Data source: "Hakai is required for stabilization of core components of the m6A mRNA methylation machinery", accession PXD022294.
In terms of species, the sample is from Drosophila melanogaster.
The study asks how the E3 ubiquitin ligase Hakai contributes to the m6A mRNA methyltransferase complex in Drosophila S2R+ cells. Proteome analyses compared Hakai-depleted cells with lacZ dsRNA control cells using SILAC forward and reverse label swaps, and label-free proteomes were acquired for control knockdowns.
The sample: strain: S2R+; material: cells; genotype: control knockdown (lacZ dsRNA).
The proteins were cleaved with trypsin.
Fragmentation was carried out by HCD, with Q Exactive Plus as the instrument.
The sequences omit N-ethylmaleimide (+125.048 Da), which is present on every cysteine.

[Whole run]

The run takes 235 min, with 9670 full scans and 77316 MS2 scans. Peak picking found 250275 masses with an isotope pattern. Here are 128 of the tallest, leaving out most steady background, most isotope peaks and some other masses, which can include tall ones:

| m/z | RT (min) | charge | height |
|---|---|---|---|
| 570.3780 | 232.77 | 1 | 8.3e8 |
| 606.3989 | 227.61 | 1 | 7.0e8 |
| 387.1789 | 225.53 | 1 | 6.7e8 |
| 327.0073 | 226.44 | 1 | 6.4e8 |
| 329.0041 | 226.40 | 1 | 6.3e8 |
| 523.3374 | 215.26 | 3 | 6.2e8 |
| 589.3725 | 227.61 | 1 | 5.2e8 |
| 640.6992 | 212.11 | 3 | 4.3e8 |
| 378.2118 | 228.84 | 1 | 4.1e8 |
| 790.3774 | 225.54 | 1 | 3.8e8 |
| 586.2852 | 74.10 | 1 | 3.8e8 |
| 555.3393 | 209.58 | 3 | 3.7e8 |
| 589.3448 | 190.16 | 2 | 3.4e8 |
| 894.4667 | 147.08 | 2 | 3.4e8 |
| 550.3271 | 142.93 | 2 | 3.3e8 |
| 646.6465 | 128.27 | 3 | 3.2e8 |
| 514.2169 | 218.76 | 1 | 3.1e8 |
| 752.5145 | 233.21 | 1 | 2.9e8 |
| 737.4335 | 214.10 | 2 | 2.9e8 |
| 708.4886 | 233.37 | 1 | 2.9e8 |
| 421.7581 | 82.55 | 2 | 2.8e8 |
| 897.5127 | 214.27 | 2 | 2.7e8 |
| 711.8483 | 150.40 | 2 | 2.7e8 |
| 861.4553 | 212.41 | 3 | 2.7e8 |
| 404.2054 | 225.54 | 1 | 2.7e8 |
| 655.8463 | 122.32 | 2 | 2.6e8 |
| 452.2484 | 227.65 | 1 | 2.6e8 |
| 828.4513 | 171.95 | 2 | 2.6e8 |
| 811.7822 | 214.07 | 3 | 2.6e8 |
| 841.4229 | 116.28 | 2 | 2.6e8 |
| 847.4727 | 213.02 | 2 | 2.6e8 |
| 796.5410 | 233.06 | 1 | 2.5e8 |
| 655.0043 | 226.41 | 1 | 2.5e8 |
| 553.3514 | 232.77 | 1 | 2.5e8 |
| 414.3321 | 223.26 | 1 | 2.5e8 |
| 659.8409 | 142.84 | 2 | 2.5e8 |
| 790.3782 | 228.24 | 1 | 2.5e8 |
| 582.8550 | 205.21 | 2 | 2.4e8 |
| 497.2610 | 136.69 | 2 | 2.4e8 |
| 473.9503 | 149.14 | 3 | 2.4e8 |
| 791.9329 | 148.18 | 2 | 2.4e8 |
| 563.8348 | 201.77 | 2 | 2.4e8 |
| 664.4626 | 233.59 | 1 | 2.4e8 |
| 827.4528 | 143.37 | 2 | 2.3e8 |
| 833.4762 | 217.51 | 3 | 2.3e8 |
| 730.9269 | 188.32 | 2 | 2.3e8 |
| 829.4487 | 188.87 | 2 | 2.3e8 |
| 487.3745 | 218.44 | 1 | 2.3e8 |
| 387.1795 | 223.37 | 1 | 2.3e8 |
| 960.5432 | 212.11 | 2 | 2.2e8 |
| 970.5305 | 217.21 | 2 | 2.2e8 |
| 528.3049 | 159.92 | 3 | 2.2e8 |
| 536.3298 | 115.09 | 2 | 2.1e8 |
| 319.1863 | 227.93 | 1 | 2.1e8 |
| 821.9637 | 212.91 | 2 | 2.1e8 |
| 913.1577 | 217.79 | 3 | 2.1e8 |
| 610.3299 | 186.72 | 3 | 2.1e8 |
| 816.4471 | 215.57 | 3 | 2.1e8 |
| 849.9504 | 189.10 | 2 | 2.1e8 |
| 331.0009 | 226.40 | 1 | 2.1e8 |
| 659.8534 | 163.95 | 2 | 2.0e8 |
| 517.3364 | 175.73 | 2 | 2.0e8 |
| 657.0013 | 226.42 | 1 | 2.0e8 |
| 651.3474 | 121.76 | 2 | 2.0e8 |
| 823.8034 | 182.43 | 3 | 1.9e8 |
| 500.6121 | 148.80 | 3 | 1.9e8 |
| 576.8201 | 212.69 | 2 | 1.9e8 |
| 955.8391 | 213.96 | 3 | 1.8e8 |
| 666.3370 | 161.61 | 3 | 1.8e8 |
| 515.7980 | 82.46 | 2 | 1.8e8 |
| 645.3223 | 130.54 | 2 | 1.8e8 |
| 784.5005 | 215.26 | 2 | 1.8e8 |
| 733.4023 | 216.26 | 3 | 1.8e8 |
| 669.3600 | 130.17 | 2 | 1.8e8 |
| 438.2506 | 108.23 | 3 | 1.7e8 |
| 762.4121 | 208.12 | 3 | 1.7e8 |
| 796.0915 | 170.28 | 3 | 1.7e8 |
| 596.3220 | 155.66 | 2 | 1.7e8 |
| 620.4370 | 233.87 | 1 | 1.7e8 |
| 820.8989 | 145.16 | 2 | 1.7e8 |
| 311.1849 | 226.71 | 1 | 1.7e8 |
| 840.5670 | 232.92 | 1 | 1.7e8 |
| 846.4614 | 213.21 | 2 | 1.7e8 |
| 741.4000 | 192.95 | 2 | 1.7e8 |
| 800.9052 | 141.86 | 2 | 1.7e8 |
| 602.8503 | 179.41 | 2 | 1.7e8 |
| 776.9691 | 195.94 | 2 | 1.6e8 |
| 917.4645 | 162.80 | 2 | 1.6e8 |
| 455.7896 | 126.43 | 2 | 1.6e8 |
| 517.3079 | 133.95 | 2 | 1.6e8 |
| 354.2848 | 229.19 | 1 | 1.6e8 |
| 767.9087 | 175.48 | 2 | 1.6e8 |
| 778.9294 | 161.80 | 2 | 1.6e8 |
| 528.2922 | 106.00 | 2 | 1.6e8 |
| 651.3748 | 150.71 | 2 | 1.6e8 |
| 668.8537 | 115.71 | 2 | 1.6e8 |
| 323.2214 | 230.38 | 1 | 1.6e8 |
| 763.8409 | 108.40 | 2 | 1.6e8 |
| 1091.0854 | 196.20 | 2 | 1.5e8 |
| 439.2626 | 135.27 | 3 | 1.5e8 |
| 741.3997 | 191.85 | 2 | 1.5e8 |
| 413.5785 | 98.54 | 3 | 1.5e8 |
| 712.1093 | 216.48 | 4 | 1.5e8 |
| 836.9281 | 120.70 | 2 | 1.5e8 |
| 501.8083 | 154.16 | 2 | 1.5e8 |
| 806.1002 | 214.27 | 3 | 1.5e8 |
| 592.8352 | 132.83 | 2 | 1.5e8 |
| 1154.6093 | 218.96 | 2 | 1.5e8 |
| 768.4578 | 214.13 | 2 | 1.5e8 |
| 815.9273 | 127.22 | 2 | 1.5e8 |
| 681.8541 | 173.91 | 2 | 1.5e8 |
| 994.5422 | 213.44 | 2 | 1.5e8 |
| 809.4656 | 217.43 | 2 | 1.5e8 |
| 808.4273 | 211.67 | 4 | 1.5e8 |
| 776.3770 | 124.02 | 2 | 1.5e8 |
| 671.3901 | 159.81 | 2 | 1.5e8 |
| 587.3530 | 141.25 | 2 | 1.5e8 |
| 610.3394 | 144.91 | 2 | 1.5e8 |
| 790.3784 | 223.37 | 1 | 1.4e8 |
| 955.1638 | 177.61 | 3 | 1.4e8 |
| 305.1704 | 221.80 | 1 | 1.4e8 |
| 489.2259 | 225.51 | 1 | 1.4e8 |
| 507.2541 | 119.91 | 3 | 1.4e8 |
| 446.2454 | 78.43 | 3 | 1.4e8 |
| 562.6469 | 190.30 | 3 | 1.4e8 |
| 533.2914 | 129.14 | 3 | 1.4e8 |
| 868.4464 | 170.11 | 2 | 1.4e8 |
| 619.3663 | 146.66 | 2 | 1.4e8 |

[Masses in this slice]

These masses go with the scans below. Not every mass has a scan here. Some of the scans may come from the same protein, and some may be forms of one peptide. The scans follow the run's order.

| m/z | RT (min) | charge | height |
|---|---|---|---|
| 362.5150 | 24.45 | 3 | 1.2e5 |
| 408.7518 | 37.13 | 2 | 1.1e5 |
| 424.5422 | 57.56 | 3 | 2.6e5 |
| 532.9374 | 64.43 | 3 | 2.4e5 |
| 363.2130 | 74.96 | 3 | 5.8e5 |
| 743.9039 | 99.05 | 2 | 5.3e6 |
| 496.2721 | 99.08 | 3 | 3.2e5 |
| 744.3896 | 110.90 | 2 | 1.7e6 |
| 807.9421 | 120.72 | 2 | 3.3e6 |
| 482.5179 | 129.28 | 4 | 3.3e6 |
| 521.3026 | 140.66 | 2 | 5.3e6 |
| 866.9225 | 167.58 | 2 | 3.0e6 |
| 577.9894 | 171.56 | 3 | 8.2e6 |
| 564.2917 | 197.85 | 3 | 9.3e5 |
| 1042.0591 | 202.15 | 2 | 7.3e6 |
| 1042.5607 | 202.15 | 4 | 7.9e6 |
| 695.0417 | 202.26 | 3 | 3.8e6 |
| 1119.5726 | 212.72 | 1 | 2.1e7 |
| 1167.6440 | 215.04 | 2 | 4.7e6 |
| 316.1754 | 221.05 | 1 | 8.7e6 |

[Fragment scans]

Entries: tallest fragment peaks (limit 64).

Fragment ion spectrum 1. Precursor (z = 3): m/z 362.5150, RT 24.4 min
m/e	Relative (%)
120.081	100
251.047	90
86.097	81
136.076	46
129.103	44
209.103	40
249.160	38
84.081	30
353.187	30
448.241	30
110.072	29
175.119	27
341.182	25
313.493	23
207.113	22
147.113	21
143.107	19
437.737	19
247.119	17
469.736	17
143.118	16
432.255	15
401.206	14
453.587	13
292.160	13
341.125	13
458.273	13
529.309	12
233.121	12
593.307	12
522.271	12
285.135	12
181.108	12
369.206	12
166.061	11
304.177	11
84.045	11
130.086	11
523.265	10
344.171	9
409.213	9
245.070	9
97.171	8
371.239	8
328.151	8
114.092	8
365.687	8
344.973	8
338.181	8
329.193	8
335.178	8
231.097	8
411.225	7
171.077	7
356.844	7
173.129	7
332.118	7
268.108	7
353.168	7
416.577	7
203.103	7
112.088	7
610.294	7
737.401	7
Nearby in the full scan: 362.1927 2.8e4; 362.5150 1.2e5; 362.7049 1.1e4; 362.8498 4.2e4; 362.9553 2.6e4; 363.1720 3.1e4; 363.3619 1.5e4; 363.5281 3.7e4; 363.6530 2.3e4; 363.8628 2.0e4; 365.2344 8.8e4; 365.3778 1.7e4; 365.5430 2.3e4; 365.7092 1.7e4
Assignment: FHAHASM(+15.99)LR
P(correct): 99%
From: Uncharacterized protein (Dmel\CG10011, Q9VAU5)
Fragment assignments: L/I immonium 86.097 | H immonium 110.072 | R-NH3 immonium 112.088 | F immonium 120.081 | y1 175.119 | b4^2 247.119 | b2 285.135 | y8^3 313.493 | prec-CH4SO^3 341.182 | prec-NH3^3 356.844 | y6^2 365.687 | y7-CH4SO^2 369.206 | y3-CH4SO 371.239 | y7^2 401.206 | y8-CH4SO^2 437.737 | y4-CH4SO 458.273 | y8^2 469.736 | y4 522.271 | y5-CH4SO 529.309 | y5 593.307 | y7-CH4SO 737.401

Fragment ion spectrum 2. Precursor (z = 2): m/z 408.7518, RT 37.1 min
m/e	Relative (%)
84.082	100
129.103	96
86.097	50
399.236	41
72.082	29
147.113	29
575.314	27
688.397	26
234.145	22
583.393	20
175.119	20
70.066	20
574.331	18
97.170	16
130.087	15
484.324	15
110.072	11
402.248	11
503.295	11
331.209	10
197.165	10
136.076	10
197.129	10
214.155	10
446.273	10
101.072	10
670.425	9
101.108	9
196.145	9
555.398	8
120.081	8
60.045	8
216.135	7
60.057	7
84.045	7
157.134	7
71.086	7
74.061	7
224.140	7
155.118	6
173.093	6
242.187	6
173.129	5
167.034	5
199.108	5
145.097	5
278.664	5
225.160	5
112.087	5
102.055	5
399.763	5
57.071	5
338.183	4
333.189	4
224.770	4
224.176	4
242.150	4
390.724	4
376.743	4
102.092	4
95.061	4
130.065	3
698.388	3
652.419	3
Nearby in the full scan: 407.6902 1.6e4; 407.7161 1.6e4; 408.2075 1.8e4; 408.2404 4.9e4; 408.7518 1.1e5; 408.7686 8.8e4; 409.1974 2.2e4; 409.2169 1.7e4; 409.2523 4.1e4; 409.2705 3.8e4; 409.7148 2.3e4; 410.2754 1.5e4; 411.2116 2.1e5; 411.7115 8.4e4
Assignment: KLEITGR
P(correct): 90%
From: Uncharacterized protein (Dmel\CG10011, Q9VAU5)
Fragment assignments: T immonium 74.061 | E-H2O immonium 84.045 | K-NH3 immonium 84.082 | L/I immonium 86.097 | a1 101.108 | E immonium 102.055 | R-NH3 immonium 112.087 | y1 175.119 | b2-H2O 224.176 | b2-NH3 225.160 | b4-NH3^2 234.145 | b2 242.187 | y3 333.189 | y4 446.273 | y5 575.314 | y6 688.397

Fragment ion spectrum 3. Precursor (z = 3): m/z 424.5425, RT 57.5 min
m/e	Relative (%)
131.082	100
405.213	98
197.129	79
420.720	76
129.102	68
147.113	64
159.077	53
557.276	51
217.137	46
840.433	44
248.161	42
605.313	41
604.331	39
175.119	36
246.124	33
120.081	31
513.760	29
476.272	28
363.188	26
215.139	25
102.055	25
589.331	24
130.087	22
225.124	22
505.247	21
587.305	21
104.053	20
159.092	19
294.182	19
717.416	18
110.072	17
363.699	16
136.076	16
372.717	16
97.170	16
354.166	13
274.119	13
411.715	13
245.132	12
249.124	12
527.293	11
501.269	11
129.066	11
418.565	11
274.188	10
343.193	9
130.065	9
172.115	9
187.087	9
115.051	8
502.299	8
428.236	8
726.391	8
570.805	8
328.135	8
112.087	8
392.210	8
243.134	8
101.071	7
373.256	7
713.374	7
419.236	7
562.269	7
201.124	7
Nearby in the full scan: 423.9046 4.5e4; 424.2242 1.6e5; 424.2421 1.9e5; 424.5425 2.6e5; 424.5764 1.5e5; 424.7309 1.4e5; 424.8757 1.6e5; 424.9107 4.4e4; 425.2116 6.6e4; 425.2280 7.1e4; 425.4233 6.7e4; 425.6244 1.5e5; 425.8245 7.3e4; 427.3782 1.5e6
Assignment: SASWGGHSEVVR
P(correct): 99%
From: Uncharacterized protein (Dmel\CG10011, Q9VAU5)
Fragment assignments: E immonium 102.055 | H immonium 110.072 | R-NH3 immonium 112.087 | a2 131.082 | b2 159.077 | W immonium 159.092 | y1 175.119 | y2 274.188 | y6^2 363.699 | y3 373.256 | y7^2 392.210 | y8-H2O^2 411.715 | y8^2 420.720 | y4 502.299 | y9-NH3^2 505.247 | y9^2 513.760 | y10^2 557.276 | y5 589.331 | y6 726.391 | y8 840.433

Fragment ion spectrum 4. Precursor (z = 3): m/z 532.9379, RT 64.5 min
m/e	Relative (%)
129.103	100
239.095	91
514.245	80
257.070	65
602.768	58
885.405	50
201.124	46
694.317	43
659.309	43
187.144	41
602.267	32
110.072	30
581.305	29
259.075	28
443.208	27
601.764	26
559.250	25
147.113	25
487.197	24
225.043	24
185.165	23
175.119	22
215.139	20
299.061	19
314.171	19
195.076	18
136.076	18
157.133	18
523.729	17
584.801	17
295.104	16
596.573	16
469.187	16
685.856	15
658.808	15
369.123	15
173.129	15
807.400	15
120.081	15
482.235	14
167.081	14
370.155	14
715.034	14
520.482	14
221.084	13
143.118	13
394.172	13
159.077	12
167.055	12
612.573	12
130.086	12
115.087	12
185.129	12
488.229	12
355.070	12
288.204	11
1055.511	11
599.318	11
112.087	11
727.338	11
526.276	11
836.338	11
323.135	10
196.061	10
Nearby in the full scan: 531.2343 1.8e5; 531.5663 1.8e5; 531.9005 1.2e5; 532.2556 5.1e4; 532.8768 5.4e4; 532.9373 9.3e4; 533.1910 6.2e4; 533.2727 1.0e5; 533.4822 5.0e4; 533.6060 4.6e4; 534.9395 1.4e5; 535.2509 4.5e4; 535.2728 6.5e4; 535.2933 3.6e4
Assignment: QGATALGISAQEGHEK
P(correct): 90%
From: Uncharacterized protein (Dmel\CG10011, Q9VAU5)
Fragment assignments: H immonium 110.072 | y1-H2O 129.103 | y1-NH3 130.086 | y1 147.113 | y8^2 443.208 | b7-H2O 581.305 | y11^2 584.801 | b7 599.318 | y6 727.338 | y8 885.405 | y10 1055.511

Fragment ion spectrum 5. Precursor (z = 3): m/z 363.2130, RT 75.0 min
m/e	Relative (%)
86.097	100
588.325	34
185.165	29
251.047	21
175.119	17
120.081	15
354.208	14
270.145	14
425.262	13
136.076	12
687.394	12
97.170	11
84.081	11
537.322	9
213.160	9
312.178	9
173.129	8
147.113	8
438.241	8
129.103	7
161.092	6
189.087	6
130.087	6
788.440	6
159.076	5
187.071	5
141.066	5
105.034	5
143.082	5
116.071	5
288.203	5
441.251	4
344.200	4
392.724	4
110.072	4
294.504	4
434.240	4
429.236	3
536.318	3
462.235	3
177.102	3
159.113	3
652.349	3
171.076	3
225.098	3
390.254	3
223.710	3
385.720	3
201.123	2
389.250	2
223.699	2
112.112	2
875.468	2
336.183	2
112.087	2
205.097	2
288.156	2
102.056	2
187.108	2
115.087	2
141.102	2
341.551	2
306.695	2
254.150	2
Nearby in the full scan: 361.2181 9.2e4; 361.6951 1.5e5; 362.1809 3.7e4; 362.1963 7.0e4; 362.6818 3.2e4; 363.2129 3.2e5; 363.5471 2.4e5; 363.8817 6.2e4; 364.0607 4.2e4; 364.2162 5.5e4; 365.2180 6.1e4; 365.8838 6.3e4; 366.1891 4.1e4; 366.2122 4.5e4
Assignment: IVSTVYIHR
P(correct): 99%
From: Uncharacterized protein (Dmel\CG10011, Q9VAU5)
Fragment assignments: L/I immonium 86.097 | H immonium 110.072 | R-NH3 immonium 112.087 | Y immonium 136.076 | internal VS-CO 159.113 | internal ST-CO 161.092 | internal ST-H2O 171.076 | internal TV-CO 173.129 | y1 175.119 | a2 185.165 | internal VS 187.108 | internal ST 189.087 | internal TV 201.123 | b2 213.160 | internal VST-H2O 270.145 | internal VST 288.156 | y2 312.178 | y5^2 344.200 | y6-H2O^2 385.720 | y3 425.262 | y7-H2O^2 429.236 | y7^2 438.241 | y4 588.325 | y5 687.394 | y6 788.440 | y7 875.468

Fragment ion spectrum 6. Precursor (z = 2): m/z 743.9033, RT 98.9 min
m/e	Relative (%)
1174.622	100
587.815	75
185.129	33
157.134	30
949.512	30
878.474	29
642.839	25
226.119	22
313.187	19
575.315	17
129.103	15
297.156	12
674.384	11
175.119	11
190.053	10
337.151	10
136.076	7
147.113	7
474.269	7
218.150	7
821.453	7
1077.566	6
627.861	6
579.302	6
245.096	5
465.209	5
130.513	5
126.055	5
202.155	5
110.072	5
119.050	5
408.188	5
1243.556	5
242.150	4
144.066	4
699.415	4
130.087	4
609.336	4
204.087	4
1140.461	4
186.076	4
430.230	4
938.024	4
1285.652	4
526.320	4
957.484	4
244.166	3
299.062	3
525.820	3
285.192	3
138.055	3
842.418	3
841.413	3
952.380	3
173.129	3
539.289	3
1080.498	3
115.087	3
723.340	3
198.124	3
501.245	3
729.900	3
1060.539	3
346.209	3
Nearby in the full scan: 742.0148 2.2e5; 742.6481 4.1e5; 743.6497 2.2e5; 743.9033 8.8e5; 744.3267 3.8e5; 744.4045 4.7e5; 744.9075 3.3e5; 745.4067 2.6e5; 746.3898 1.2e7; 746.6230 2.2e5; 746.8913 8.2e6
Assignment: ALQPQAGFVTGAQAK
P(correct): 99%
From: Dynamin associated protein 160, isoform B (Dap160, Q8INU2)
Fragment assignments: y1-H2O 129.103 | y1-NH3 130.087 | y1 147.113 | a2 157.134 | b2 185.129 | internal QP-CO 198.124 | y2 218.150 | internal QP 226.119 | internal LQ 242.150 | a3 285.192 | internal PQA 297.156 | b3 313.187 | y3 346.209 | y5 474.269 | internal PQAGF 501.245 | y11^2 539.289 | y6 575.315 | y12-NH3^2 579.302 | y12^2 587.815 | b6 609.336 | y13-H2O^2 642.839 | y7 674.384 | y8 821.453 | y9 878.474 | y10 949.512 | y11-NH3 1060.539 | y11 1077.566 | y12 1174.622 | y13-NH3 1285.652

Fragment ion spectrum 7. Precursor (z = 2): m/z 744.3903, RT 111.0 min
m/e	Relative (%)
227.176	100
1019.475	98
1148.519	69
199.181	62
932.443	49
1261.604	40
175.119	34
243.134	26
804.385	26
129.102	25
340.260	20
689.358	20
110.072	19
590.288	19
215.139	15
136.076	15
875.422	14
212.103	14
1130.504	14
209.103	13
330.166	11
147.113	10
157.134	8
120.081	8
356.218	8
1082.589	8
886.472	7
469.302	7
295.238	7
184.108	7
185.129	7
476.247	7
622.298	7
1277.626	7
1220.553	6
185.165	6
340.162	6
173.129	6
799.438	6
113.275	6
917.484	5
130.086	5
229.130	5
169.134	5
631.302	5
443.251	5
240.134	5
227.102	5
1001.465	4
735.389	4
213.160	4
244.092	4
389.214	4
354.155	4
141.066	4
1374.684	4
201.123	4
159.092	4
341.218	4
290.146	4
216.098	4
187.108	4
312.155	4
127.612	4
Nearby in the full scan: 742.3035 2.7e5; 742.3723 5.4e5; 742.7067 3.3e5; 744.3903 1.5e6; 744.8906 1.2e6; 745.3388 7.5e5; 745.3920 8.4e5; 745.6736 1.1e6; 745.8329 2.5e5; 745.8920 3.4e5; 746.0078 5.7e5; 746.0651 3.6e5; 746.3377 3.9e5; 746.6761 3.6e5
Assignment: LLIESGADVNSVDR
P(correct): 99%
From: Uncharacterized protein (Dmel\CG10011, Q9VAU5)
Fragment assignments: y1 175.119 | internal SV 187.108 | a2 199.181 | internal IE-CO 215.139 | internal SGA 216.098 | b2 227.176 | internal IE 243.134 | internal GAD 244.092 | y2 290.146 | internal IES-H2O 312.155 | internal IES 330.166 | b3 340.260 | internal LIE 356.218 | y3 389.214 | internal LIES 443.251 | b4 469.302 | y4 476.247 | y5 590.288 | y12-H2O^2 622.298 | y12^2 631.302 | y6 689.358 | prec-H2O^2 735.389 | y7 804.385 | y8 875.422 | y9 932.443 | y10-H2O 1001.465 | y10 1019.475 | y11-H2O 1130.504 | y11 1148.519 | y12 1261.604 | y13 1374.684

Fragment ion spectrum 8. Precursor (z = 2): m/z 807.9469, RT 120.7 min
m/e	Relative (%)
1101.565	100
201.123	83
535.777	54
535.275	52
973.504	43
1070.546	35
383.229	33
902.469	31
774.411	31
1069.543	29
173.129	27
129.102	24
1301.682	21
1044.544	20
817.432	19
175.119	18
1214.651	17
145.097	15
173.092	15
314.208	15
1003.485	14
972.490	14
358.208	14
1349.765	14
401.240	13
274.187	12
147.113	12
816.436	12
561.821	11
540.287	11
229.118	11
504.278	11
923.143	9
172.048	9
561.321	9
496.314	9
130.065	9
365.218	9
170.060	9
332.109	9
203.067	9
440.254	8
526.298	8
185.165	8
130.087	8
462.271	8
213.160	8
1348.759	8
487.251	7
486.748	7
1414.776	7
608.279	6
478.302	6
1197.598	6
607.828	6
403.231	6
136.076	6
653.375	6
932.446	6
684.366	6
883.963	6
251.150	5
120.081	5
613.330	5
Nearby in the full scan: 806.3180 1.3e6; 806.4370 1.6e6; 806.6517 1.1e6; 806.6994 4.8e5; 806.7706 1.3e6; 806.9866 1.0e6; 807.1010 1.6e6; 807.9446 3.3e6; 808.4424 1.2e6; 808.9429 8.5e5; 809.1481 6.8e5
Assignment: TVLSIGAAQGNVETVR
P(correct): 99%
From: Uncharacterized protein (Dmel\CG10011, Q9VAU5)
Fragment assignments: a2 173.129 | y1 175.119 | internal VL-CO 185.165 | b2 201.123 | internal VL 213.160 | internal VE 229.118 | y2 274.187 | b3 314.208 | y3-NH3 358.208 | b4-H2O 383.229 | b4 401.240 | b5-H2O 496.314 | y4 504.278 | y12^2 607.828 | y7 774.411 | y8 902.469 | y9 973.504 | y10 1044.544 | y11 1101.565 | y12 1214.651 | y13 1301.682 | y14 1414.776
Likely co-fragmented peptide: TATGGKLHIIEVGAPPNGNQPFAK, 3+, precursor 806.44. Ions: y1 147.113 | b2 173.092 | y3 365.218 | y4 462.271 | y9 972.490 | y10 1069.543 | y12 1197.598 | b14 1348.759

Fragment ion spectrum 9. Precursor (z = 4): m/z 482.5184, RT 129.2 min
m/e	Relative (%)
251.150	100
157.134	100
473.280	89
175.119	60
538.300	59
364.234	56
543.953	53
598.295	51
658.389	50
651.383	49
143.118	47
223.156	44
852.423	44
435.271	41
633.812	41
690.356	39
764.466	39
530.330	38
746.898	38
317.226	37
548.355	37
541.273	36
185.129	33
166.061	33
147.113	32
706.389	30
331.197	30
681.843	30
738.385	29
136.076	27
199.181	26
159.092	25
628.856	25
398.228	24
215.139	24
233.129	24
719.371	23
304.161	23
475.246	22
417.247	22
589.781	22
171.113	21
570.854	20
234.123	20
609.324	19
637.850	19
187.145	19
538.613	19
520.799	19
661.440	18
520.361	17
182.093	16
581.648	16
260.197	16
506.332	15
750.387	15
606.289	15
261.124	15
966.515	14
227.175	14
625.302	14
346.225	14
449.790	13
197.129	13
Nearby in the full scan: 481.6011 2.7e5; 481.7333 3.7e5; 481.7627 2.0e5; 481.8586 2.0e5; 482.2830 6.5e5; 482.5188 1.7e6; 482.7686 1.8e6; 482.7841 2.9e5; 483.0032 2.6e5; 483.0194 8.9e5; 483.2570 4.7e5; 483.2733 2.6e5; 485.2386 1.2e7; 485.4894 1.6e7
Assignment: ALIHILANDGNHQLLER
P(correct): 99%
From: Uncharacterized protein (Dmel\CG10011, Q9VAU5)
Fragment assignments: a2 157.134 | y1 175.119 | b2 185.129 | internal LI-CO 199.181 | internal IH-CO 223.156 | internal LI 227.175 | internal IH 251.150 | y2 304.161 | internal LIH 364.234 | y6^2 398.228 | y3 417.247 | b4 435.271 | y8-NH3^2 475.246 | a5 520.361 | y4 530.330 | y9^2 541.273 | y14^3 543.953 | b5 548.355 | y15^3 581.648 | y10-NH3^2 589.781 | y10^2 598.295 | y11-NH3^2 625.302 | y11^2 633.812 | y5 658.389 | b6 661.440 | y12-NH3^2 681.843 | y12^2 690.356 | y13-NH3^2 738.385 | y13^2 746.898 | y8 966.515

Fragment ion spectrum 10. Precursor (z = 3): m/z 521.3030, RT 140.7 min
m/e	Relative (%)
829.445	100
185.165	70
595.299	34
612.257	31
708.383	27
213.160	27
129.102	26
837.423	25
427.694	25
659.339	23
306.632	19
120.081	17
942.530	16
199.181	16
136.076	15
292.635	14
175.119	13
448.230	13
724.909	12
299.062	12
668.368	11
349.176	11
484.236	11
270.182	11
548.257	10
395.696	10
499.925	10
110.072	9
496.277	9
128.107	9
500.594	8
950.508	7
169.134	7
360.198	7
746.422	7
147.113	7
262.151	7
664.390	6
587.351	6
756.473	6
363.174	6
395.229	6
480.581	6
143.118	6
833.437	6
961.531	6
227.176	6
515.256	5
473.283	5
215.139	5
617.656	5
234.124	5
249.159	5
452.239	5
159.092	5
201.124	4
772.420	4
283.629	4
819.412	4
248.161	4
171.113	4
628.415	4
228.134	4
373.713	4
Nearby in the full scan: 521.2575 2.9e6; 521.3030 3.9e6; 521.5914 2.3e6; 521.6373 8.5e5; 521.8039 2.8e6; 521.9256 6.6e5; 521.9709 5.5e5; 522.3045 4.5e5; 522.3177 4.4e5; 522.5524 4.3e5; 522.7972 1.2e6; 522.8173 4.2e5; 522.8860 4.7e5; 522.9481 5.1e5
Assignment: ILNFLKDTTQLQK
P(correct): 85%
From: Uncharacterized protein (Dmel\CG10011, Q9VAU5)
Fragment assignments: F immonium 120.081 | y1-H2O 129.102 | y1 147.113 | a2 199.181 | b2 227.176 | y11^2 668.368 | y12^2 724.909 | y7 833.437 | y8 961.531

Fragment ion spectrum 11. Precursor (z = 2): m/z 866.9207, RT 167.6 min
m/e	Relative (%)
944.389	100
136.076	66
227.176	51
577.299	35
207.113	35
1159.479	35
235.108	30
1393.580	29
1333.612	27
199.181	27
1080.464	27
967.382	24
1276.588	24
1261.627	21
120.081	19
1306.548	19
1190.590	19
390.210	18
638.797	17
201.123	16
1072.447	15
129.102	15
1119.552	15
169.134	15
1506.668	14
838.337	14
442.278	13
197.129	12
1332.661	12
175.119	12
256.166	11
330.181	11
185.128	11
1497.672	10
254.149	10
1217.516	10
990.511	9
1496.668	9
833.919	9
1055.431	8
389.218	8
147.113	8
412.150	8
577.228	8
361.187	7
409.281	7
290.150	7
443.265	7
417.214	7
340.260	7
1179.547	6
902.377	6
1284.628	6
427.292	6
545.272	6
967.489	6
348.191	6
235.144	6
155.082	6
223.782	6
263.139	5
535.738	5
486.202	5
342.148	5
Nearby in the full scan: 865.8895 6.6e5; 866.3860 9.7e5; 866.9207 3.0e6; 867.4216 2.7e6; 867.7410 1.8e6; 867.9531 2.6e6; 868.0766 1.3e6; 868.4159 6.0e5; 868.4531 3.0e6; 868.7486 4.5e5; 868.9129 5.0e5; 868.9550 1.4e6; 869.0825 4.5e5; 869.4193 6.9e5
Assignment: LLLSFSQPCNDGTGR
P(correct): 99%
From: Uncharacterized protein (Dmel\CG10011, Q9VAU5)
Fragment assignments: F immonium 120.081 | y1 175.119 | a2 199.181 | b2 227.176 | internal LSF-H2O 330.181 | b3 340.260 | internal LSF 348.191 | y4 390.210 | b4-H2O 409.281 | b4 427.292 | y8 944.389 | y9-NH3 1055.431 | y9 1072.447 | y10 1159.479 | y11 1306.548 | y12 1393.580 | y13 1506.668
Likely co-fragmented peptide: AYYGPVIENFSCDK, 2+, precursor 865.89. Ions: y1 147.113 | b2 235.108 | y4 577.228 | y6 838.337 | y7 967.382 | y8 1080.464 | y10 1276.588 | y11 1333.612 | y12 1496.668

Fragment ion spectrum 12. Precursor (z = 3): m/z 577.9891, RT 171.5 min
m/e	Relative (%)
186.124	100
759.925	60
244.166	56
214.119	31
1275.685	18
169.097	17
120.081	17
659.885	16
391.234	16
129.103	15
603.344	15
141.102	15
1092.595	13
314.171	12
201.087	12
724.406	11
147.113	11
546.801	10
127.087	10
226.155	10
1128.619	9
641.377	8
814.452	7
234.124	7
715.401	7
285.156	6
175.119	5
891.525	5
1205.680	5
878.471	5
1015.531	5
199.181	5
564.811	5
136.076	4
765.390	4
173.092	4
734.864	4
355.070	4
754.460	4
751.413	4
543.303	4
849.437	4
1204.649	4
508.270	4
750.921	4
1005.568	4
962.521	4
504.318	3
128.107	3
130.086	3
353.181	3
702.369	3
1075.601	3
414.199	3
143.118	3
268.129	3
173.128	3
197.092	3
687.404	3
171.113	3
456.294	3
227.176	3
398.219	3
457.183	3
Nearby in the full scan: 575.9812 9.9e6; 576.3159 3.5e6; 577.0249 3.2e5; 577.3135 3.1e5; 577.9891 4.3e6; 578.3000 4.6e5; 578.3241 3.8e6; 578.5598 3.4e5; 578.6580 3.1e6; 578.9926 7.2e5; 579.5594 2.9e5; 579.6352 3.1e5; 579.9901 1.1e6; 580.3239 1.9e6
Assignment: NVAELLSNHIHLFPK
P(correct): 99%
From: Uncharacterized protein (Dmel\CG10011, Q9VAU5)
Fragment assignments: F immonium 120.081 | y1-H2O 129.103 | y1-NH3 130.086 | internal VA-CO 143.118 | y1 147.113 | internal VA 171.113 | internal AE-CO 173.092 | a2 186.124 | b2-NH3 197.092 | internal LL-CO 199.181 | internal AE 201.087 | b2 214.119 | y2-H2O 226.155 | internal LL 227.176 | y2 244.166 | b3-NH3 268.129 | b3 285.156 | internal AEL 314.171 | y3 391.234 | internal HLF 398.219 | b4 414.199 | y4 504.318 | y9^2 546.801 | y10^2 603.344 | y5 641.377 | y11^2 659.885 | y12-H2O^2 715.401 | y12^2 724.406 | y13-H2O^2 750.921 | y13-NH3^2 751.413 | y6 754.460 | y13^2 759.925 | y7 891.525 | y8 1005.568 | y9 1092.595 | y10 1205.680

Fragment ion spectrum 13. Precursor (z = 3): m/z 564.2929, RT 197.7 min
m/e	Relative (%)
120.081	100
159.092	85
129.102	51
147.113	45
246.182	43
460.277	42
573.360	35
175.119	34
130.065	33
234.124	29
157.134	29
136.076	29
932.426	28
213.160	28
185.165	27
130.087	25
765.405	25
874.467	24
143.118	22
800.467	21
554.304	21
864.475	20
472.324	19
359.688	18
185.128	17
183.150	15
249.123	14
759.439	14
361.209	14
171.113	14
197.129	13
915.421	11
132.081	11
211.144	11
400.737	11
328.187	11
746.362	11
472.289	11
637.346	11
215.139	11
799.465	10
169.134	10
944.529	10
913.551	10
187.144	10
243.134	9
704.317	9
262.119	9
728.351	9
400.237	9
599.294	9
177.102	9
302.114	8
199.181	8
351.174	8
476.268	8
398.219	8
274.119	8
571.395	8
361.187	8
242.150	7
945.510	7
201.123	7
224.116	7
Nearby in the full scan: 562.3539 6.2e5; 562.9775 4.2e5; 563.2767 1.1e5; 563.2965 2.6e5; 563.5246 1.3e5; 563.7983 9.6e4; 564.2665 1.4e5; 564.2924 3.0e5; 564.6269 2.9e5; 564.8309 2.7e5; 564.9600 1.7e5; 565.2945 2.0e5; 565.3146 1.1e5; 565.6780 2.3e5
Assignment: IFHNSFADWLVDVK
P(correct): 99%
From: Uncharacterized protein (Dmel\CG10011, Q9VAU5)
Fragment assignments: F immonium 120.081 | y1-H2O 129.102 | y1-NH3 130.087 | y1 147.113 | W immonium 159.092 | internal LV-CO 185.165 | internal LV 213.160 | y2 246.182 | internal DW-CO 274.119 | internal DW 302.114 | internal LVD 328.187 | y3 361.209 | b3 398.219 | y4 460.277 | y5 573.360 | b5 599.294 | b6-H2O 728.351 | b6 746.362 | y6 759.439 | y7 874.467 | b8 932.426 | y8 945.510

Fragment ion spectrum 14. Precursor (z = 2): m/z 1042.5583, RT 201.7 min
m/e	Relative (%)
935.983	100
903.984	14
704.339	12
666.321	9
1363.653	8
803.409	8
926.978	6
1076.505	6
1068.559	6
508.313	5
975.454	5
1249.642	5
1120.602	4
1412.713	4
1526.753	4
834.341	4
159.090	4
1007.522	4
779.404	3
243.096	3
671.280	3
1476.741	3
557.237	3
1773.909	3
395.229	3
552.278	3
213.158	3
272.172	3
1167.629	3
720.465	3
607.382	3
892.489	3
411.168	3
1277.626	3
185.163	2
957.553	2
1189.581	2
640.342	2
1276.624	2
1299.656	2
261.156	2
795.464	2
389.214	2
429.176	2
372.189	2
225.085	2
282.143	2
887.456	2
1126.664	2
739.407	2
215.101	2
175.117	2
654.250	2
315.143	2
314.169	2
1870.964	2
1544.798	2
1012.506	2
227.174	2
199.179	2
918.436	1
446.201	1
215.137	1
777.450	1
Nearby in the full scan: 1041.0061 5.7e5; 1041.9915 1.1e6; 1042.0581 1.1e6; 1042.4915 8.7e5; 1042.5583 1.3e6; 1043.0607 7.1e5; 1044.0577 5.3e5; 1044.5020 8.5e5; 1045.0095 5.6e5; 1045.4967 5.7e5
Assignment: VLPPSLLSSLTGDVPSM(+15.99)TPR picked at isotope +1
P(correct): 95%
From: Dynamin associated protein 160, isoform B (Dap160, Q8INU2)
Fragment assignments: y1 175.117 | a2 185.163 | internal LL-CO 199.179 | b2 213.158 | internal DV 215.101 | internal LT 215.137 | internal LL 227.174 | y2 272.172 | internal PPS 282.143 | internal LPPS 395.229 | internal PPSLL 508.313 | b6 607.382 | y6-CH4SO 640.342 | y6 704.339 | b7 720.465 | y7-CH4SO 739.407 | y7 803.409 | y17^2 887.456 | y18-CH4SO^2 903.984 | y8 918.436 | y18-H2O^2 926.978 | y18^2 935.983 | y9 975.454 | y10-CH4SO 1012.506 | y10 1076.505 | y11 1189.581 | y12 1276.624 | y12 iso1 1277.626 | y13-CH4SO 1299.656 | y13 1363.653 | y14 1476.741 | y17 1773.909 | y18 1870.964

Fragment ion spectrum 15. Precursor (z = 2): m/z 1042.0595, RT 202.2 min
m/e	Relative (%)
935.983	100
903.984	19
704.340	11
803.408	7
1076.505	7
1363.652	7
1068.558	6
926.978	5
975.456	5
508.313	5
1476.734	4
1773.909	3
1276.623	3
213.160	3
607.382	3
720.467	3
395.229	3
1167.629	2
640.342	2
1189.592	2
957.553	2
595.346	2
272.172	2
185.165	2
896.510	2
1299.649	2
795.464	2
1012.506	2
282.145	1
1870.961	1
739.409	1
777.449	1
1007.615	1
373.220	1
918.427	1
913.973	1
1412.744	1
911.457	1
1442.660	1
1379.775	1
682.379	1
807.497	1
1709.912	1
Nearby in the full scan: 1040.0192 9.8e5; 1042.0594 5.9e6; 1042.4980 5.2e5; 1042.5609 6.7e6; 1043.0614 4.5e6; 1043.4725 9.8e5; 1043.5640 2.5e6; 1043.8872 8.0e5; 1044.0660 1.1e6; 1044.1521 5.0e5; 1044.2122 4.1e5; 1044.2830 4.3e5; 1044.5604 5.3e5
Assignment: VLPPSLLSSLTGDVPSM(+15.99)TPR
P(correct): 99%
From: Dynamin associated protein 160, isoform B (Dap160, Q8INU2)
Fragment assignments: a2 185.165 | b2 213.160 | y2 272.172 | internal PPS 282.145 | y3 373.220 | internal LPPS 395.229 | internal PPSLL 508.313 | internal PPSLLS 595.346 | b6 607.382 | y6-CH4SO 640.342 | y6 704.340 | b7 720.467 | y7-CH4SO 739.409 | y7 803.408 | b8 807.497 | y18-CH4SO^2 903.984 | y9-CH4SO 911.457 | y8 918.427 | y18-H2O^2 926.978 | y18^2 935.983 | y9 975.456 | b10 1007.615 | y10-CH4SO 1012.506 | y10 1076.505 | y11 1189.592 | y12 1276.623 | y13-CH4SO 1299.649 | y13 1363.652 | b14 1379.775 | y14-CH4SO 1412.744 | y14 1476.734 | y17-CH4SO 1709.912 | y17 1773.909 | y18 1870.961

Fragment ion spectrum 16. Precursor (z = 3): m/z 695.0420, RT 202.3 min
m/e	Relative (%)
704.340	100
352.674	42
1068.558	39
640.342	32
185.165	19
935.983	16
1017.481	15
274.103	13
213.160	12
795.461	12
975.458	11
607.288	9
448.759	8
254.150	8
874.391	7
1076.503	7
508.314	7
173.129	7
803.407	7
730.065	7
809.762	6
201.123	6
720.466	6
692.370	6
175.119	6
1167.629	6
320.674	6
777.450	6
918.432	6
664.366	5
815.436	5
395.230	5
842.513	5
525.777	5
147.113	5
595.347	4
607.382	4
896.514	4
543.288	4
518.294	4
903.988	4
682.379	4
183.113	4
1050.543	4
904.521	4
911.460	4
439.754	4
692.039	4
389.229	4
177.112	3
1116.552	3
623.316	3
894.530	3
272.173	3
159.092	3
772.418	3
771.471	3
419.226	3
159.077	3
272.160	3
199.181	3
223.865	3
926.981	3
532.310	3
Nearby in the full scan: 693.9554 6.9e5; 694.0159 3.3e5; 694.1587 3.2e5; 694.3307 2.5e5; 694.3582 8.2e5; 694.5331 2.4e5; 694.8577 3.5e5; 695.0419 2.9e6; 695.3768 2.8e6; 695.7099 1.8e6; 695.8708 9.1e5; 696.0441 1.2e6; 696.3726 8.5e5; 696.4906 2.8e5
The same neutral mass as scan 15, in a different charge state and at about the same time. Shared peaks include that scan's b7, y2, y6, y7, y8, y9, y10 and y18^2.
Assignment: VLPPSLLSSLTGDVPSM(+15.99)TPR
P(correct): 99%
From: Dynamin associated protein 160, isoform B (Dap160, Q8INU2)
Fragment assignments: internal TG 159.077 | internal SL-CO 173.129 | y1 175.119 | internal SL-H2O 183.113 | a2 185.165 | internal SL 201.123 | b2 213.160 | internal LTG-H2O 254.150 | internal LTG 272.160 | y2 272.173 | internal TGD 274.103 | y6-CH4SO^2 320.674 | y6^2 352.674 | internal LPPS 395.230 | internal PPSLL 508.314 | y5-CH4SO 543.288 | internal PPSLLS 595.347 | y5 607.288 | b6 607.382 | y6-CH4SO 640.342 | y6 704.340 | b7 720.466 | y7 803.407 | b9 894.530 | y18-CH4SO^2 903.988 | y9-CH4SO 911.460 | y8 918.432 | y18-H2O^2 926.981 | y18^2 935.983 | y9 975.458 | y10 1076.503

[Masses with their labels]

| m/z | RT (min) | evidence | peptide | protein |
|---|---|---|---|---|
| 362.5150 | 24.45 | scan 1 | FHAHASM(+15.99)LR | Uncharacterized protein (Q9VAU5) |
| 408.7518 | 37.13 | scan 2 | KLEITGR | Uncharacterized protein (Q9VAU5) |
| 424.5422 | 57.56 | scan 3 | SASWGGHSEVVR | Uncharacterized protein (Q9VAU5) |
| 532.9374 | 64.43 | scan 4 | QGATALGISAQEGHEK | Uncharacterized protein (Q9VAU5) |
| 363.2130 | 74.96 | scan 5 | IVSTVYIHR | Uncharacterized protein (Q9VAU5) |
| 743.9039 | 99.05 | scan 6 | ALQPQAGFVTGAQAK | Dap160 |
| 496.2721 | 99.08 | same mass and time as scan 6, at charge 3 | ALQPQAGFVTGAQAK | Dap160 |
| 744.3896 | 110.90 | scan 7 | LLIESGADVNSVDR | Uncharacterized protein (Q9VAU5) |
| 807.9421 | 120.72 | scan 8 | TVLSIGAAQGNVETVR | Uncharacterized protein (Q9VAU5) |
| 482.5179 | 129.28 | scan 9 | ALIHILANDGNHQLLER | Uncharacterized protein (Q9VAU5) |
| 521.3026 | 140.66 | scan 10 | ILNFLKDTTQLQK | Uncharacterized protein (Q9VAU5) |
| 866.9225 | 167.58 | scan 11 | LLLSFSQPCNDGTGR | Uncharacterized protein (Q9VAU5) |
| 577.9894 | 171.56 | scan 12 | NVAELLSNHIHLFPK | Uncharacterized protein (Q9VAU5) |
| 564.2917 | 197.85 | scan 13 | IFHNSFADWLVDVK | Uncharacterized protein (Q9VAU5) |
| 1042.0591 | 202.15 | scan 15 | VLPPSLLSSLTGDVPSM(+15.99)TPR | Dap160 |
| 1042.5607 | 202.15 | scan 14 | VLPPSLLSSLTGDVPSM(+15.99)TPR picked at isotope +1 | Dap160 |
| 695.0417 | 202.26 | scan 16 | VLPPSLLSSLTGDVPSM(+15.99)TPR | Dap160 |
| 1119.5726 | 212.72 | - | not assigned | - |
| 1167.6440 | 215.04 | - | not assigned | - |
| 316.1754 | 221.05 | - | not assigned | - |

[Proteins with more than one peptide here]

- Scans 1, 2, 3, 4, 5, 7, 8, 9, 10, 11, 12 and 13: 12 peptides of Uncharacterized protein (Dmel\CG10011, Q9VAU5). These scans cover residues 174-193, 287-295, 806-820, 1000-1013, 1237-1253, 1289-1303, 1322-1333, 1368-1381, 1520-1535, 1750-1765 and 1819-1827 of its 2119 residues.
- Scans 6, 14, 15 and 16: 2 peptides of Dynamin associated protein 160, isoform B (Dap160, Q8INU2). These scans cover residues 24-38 and 90-109 of its 1014 residues.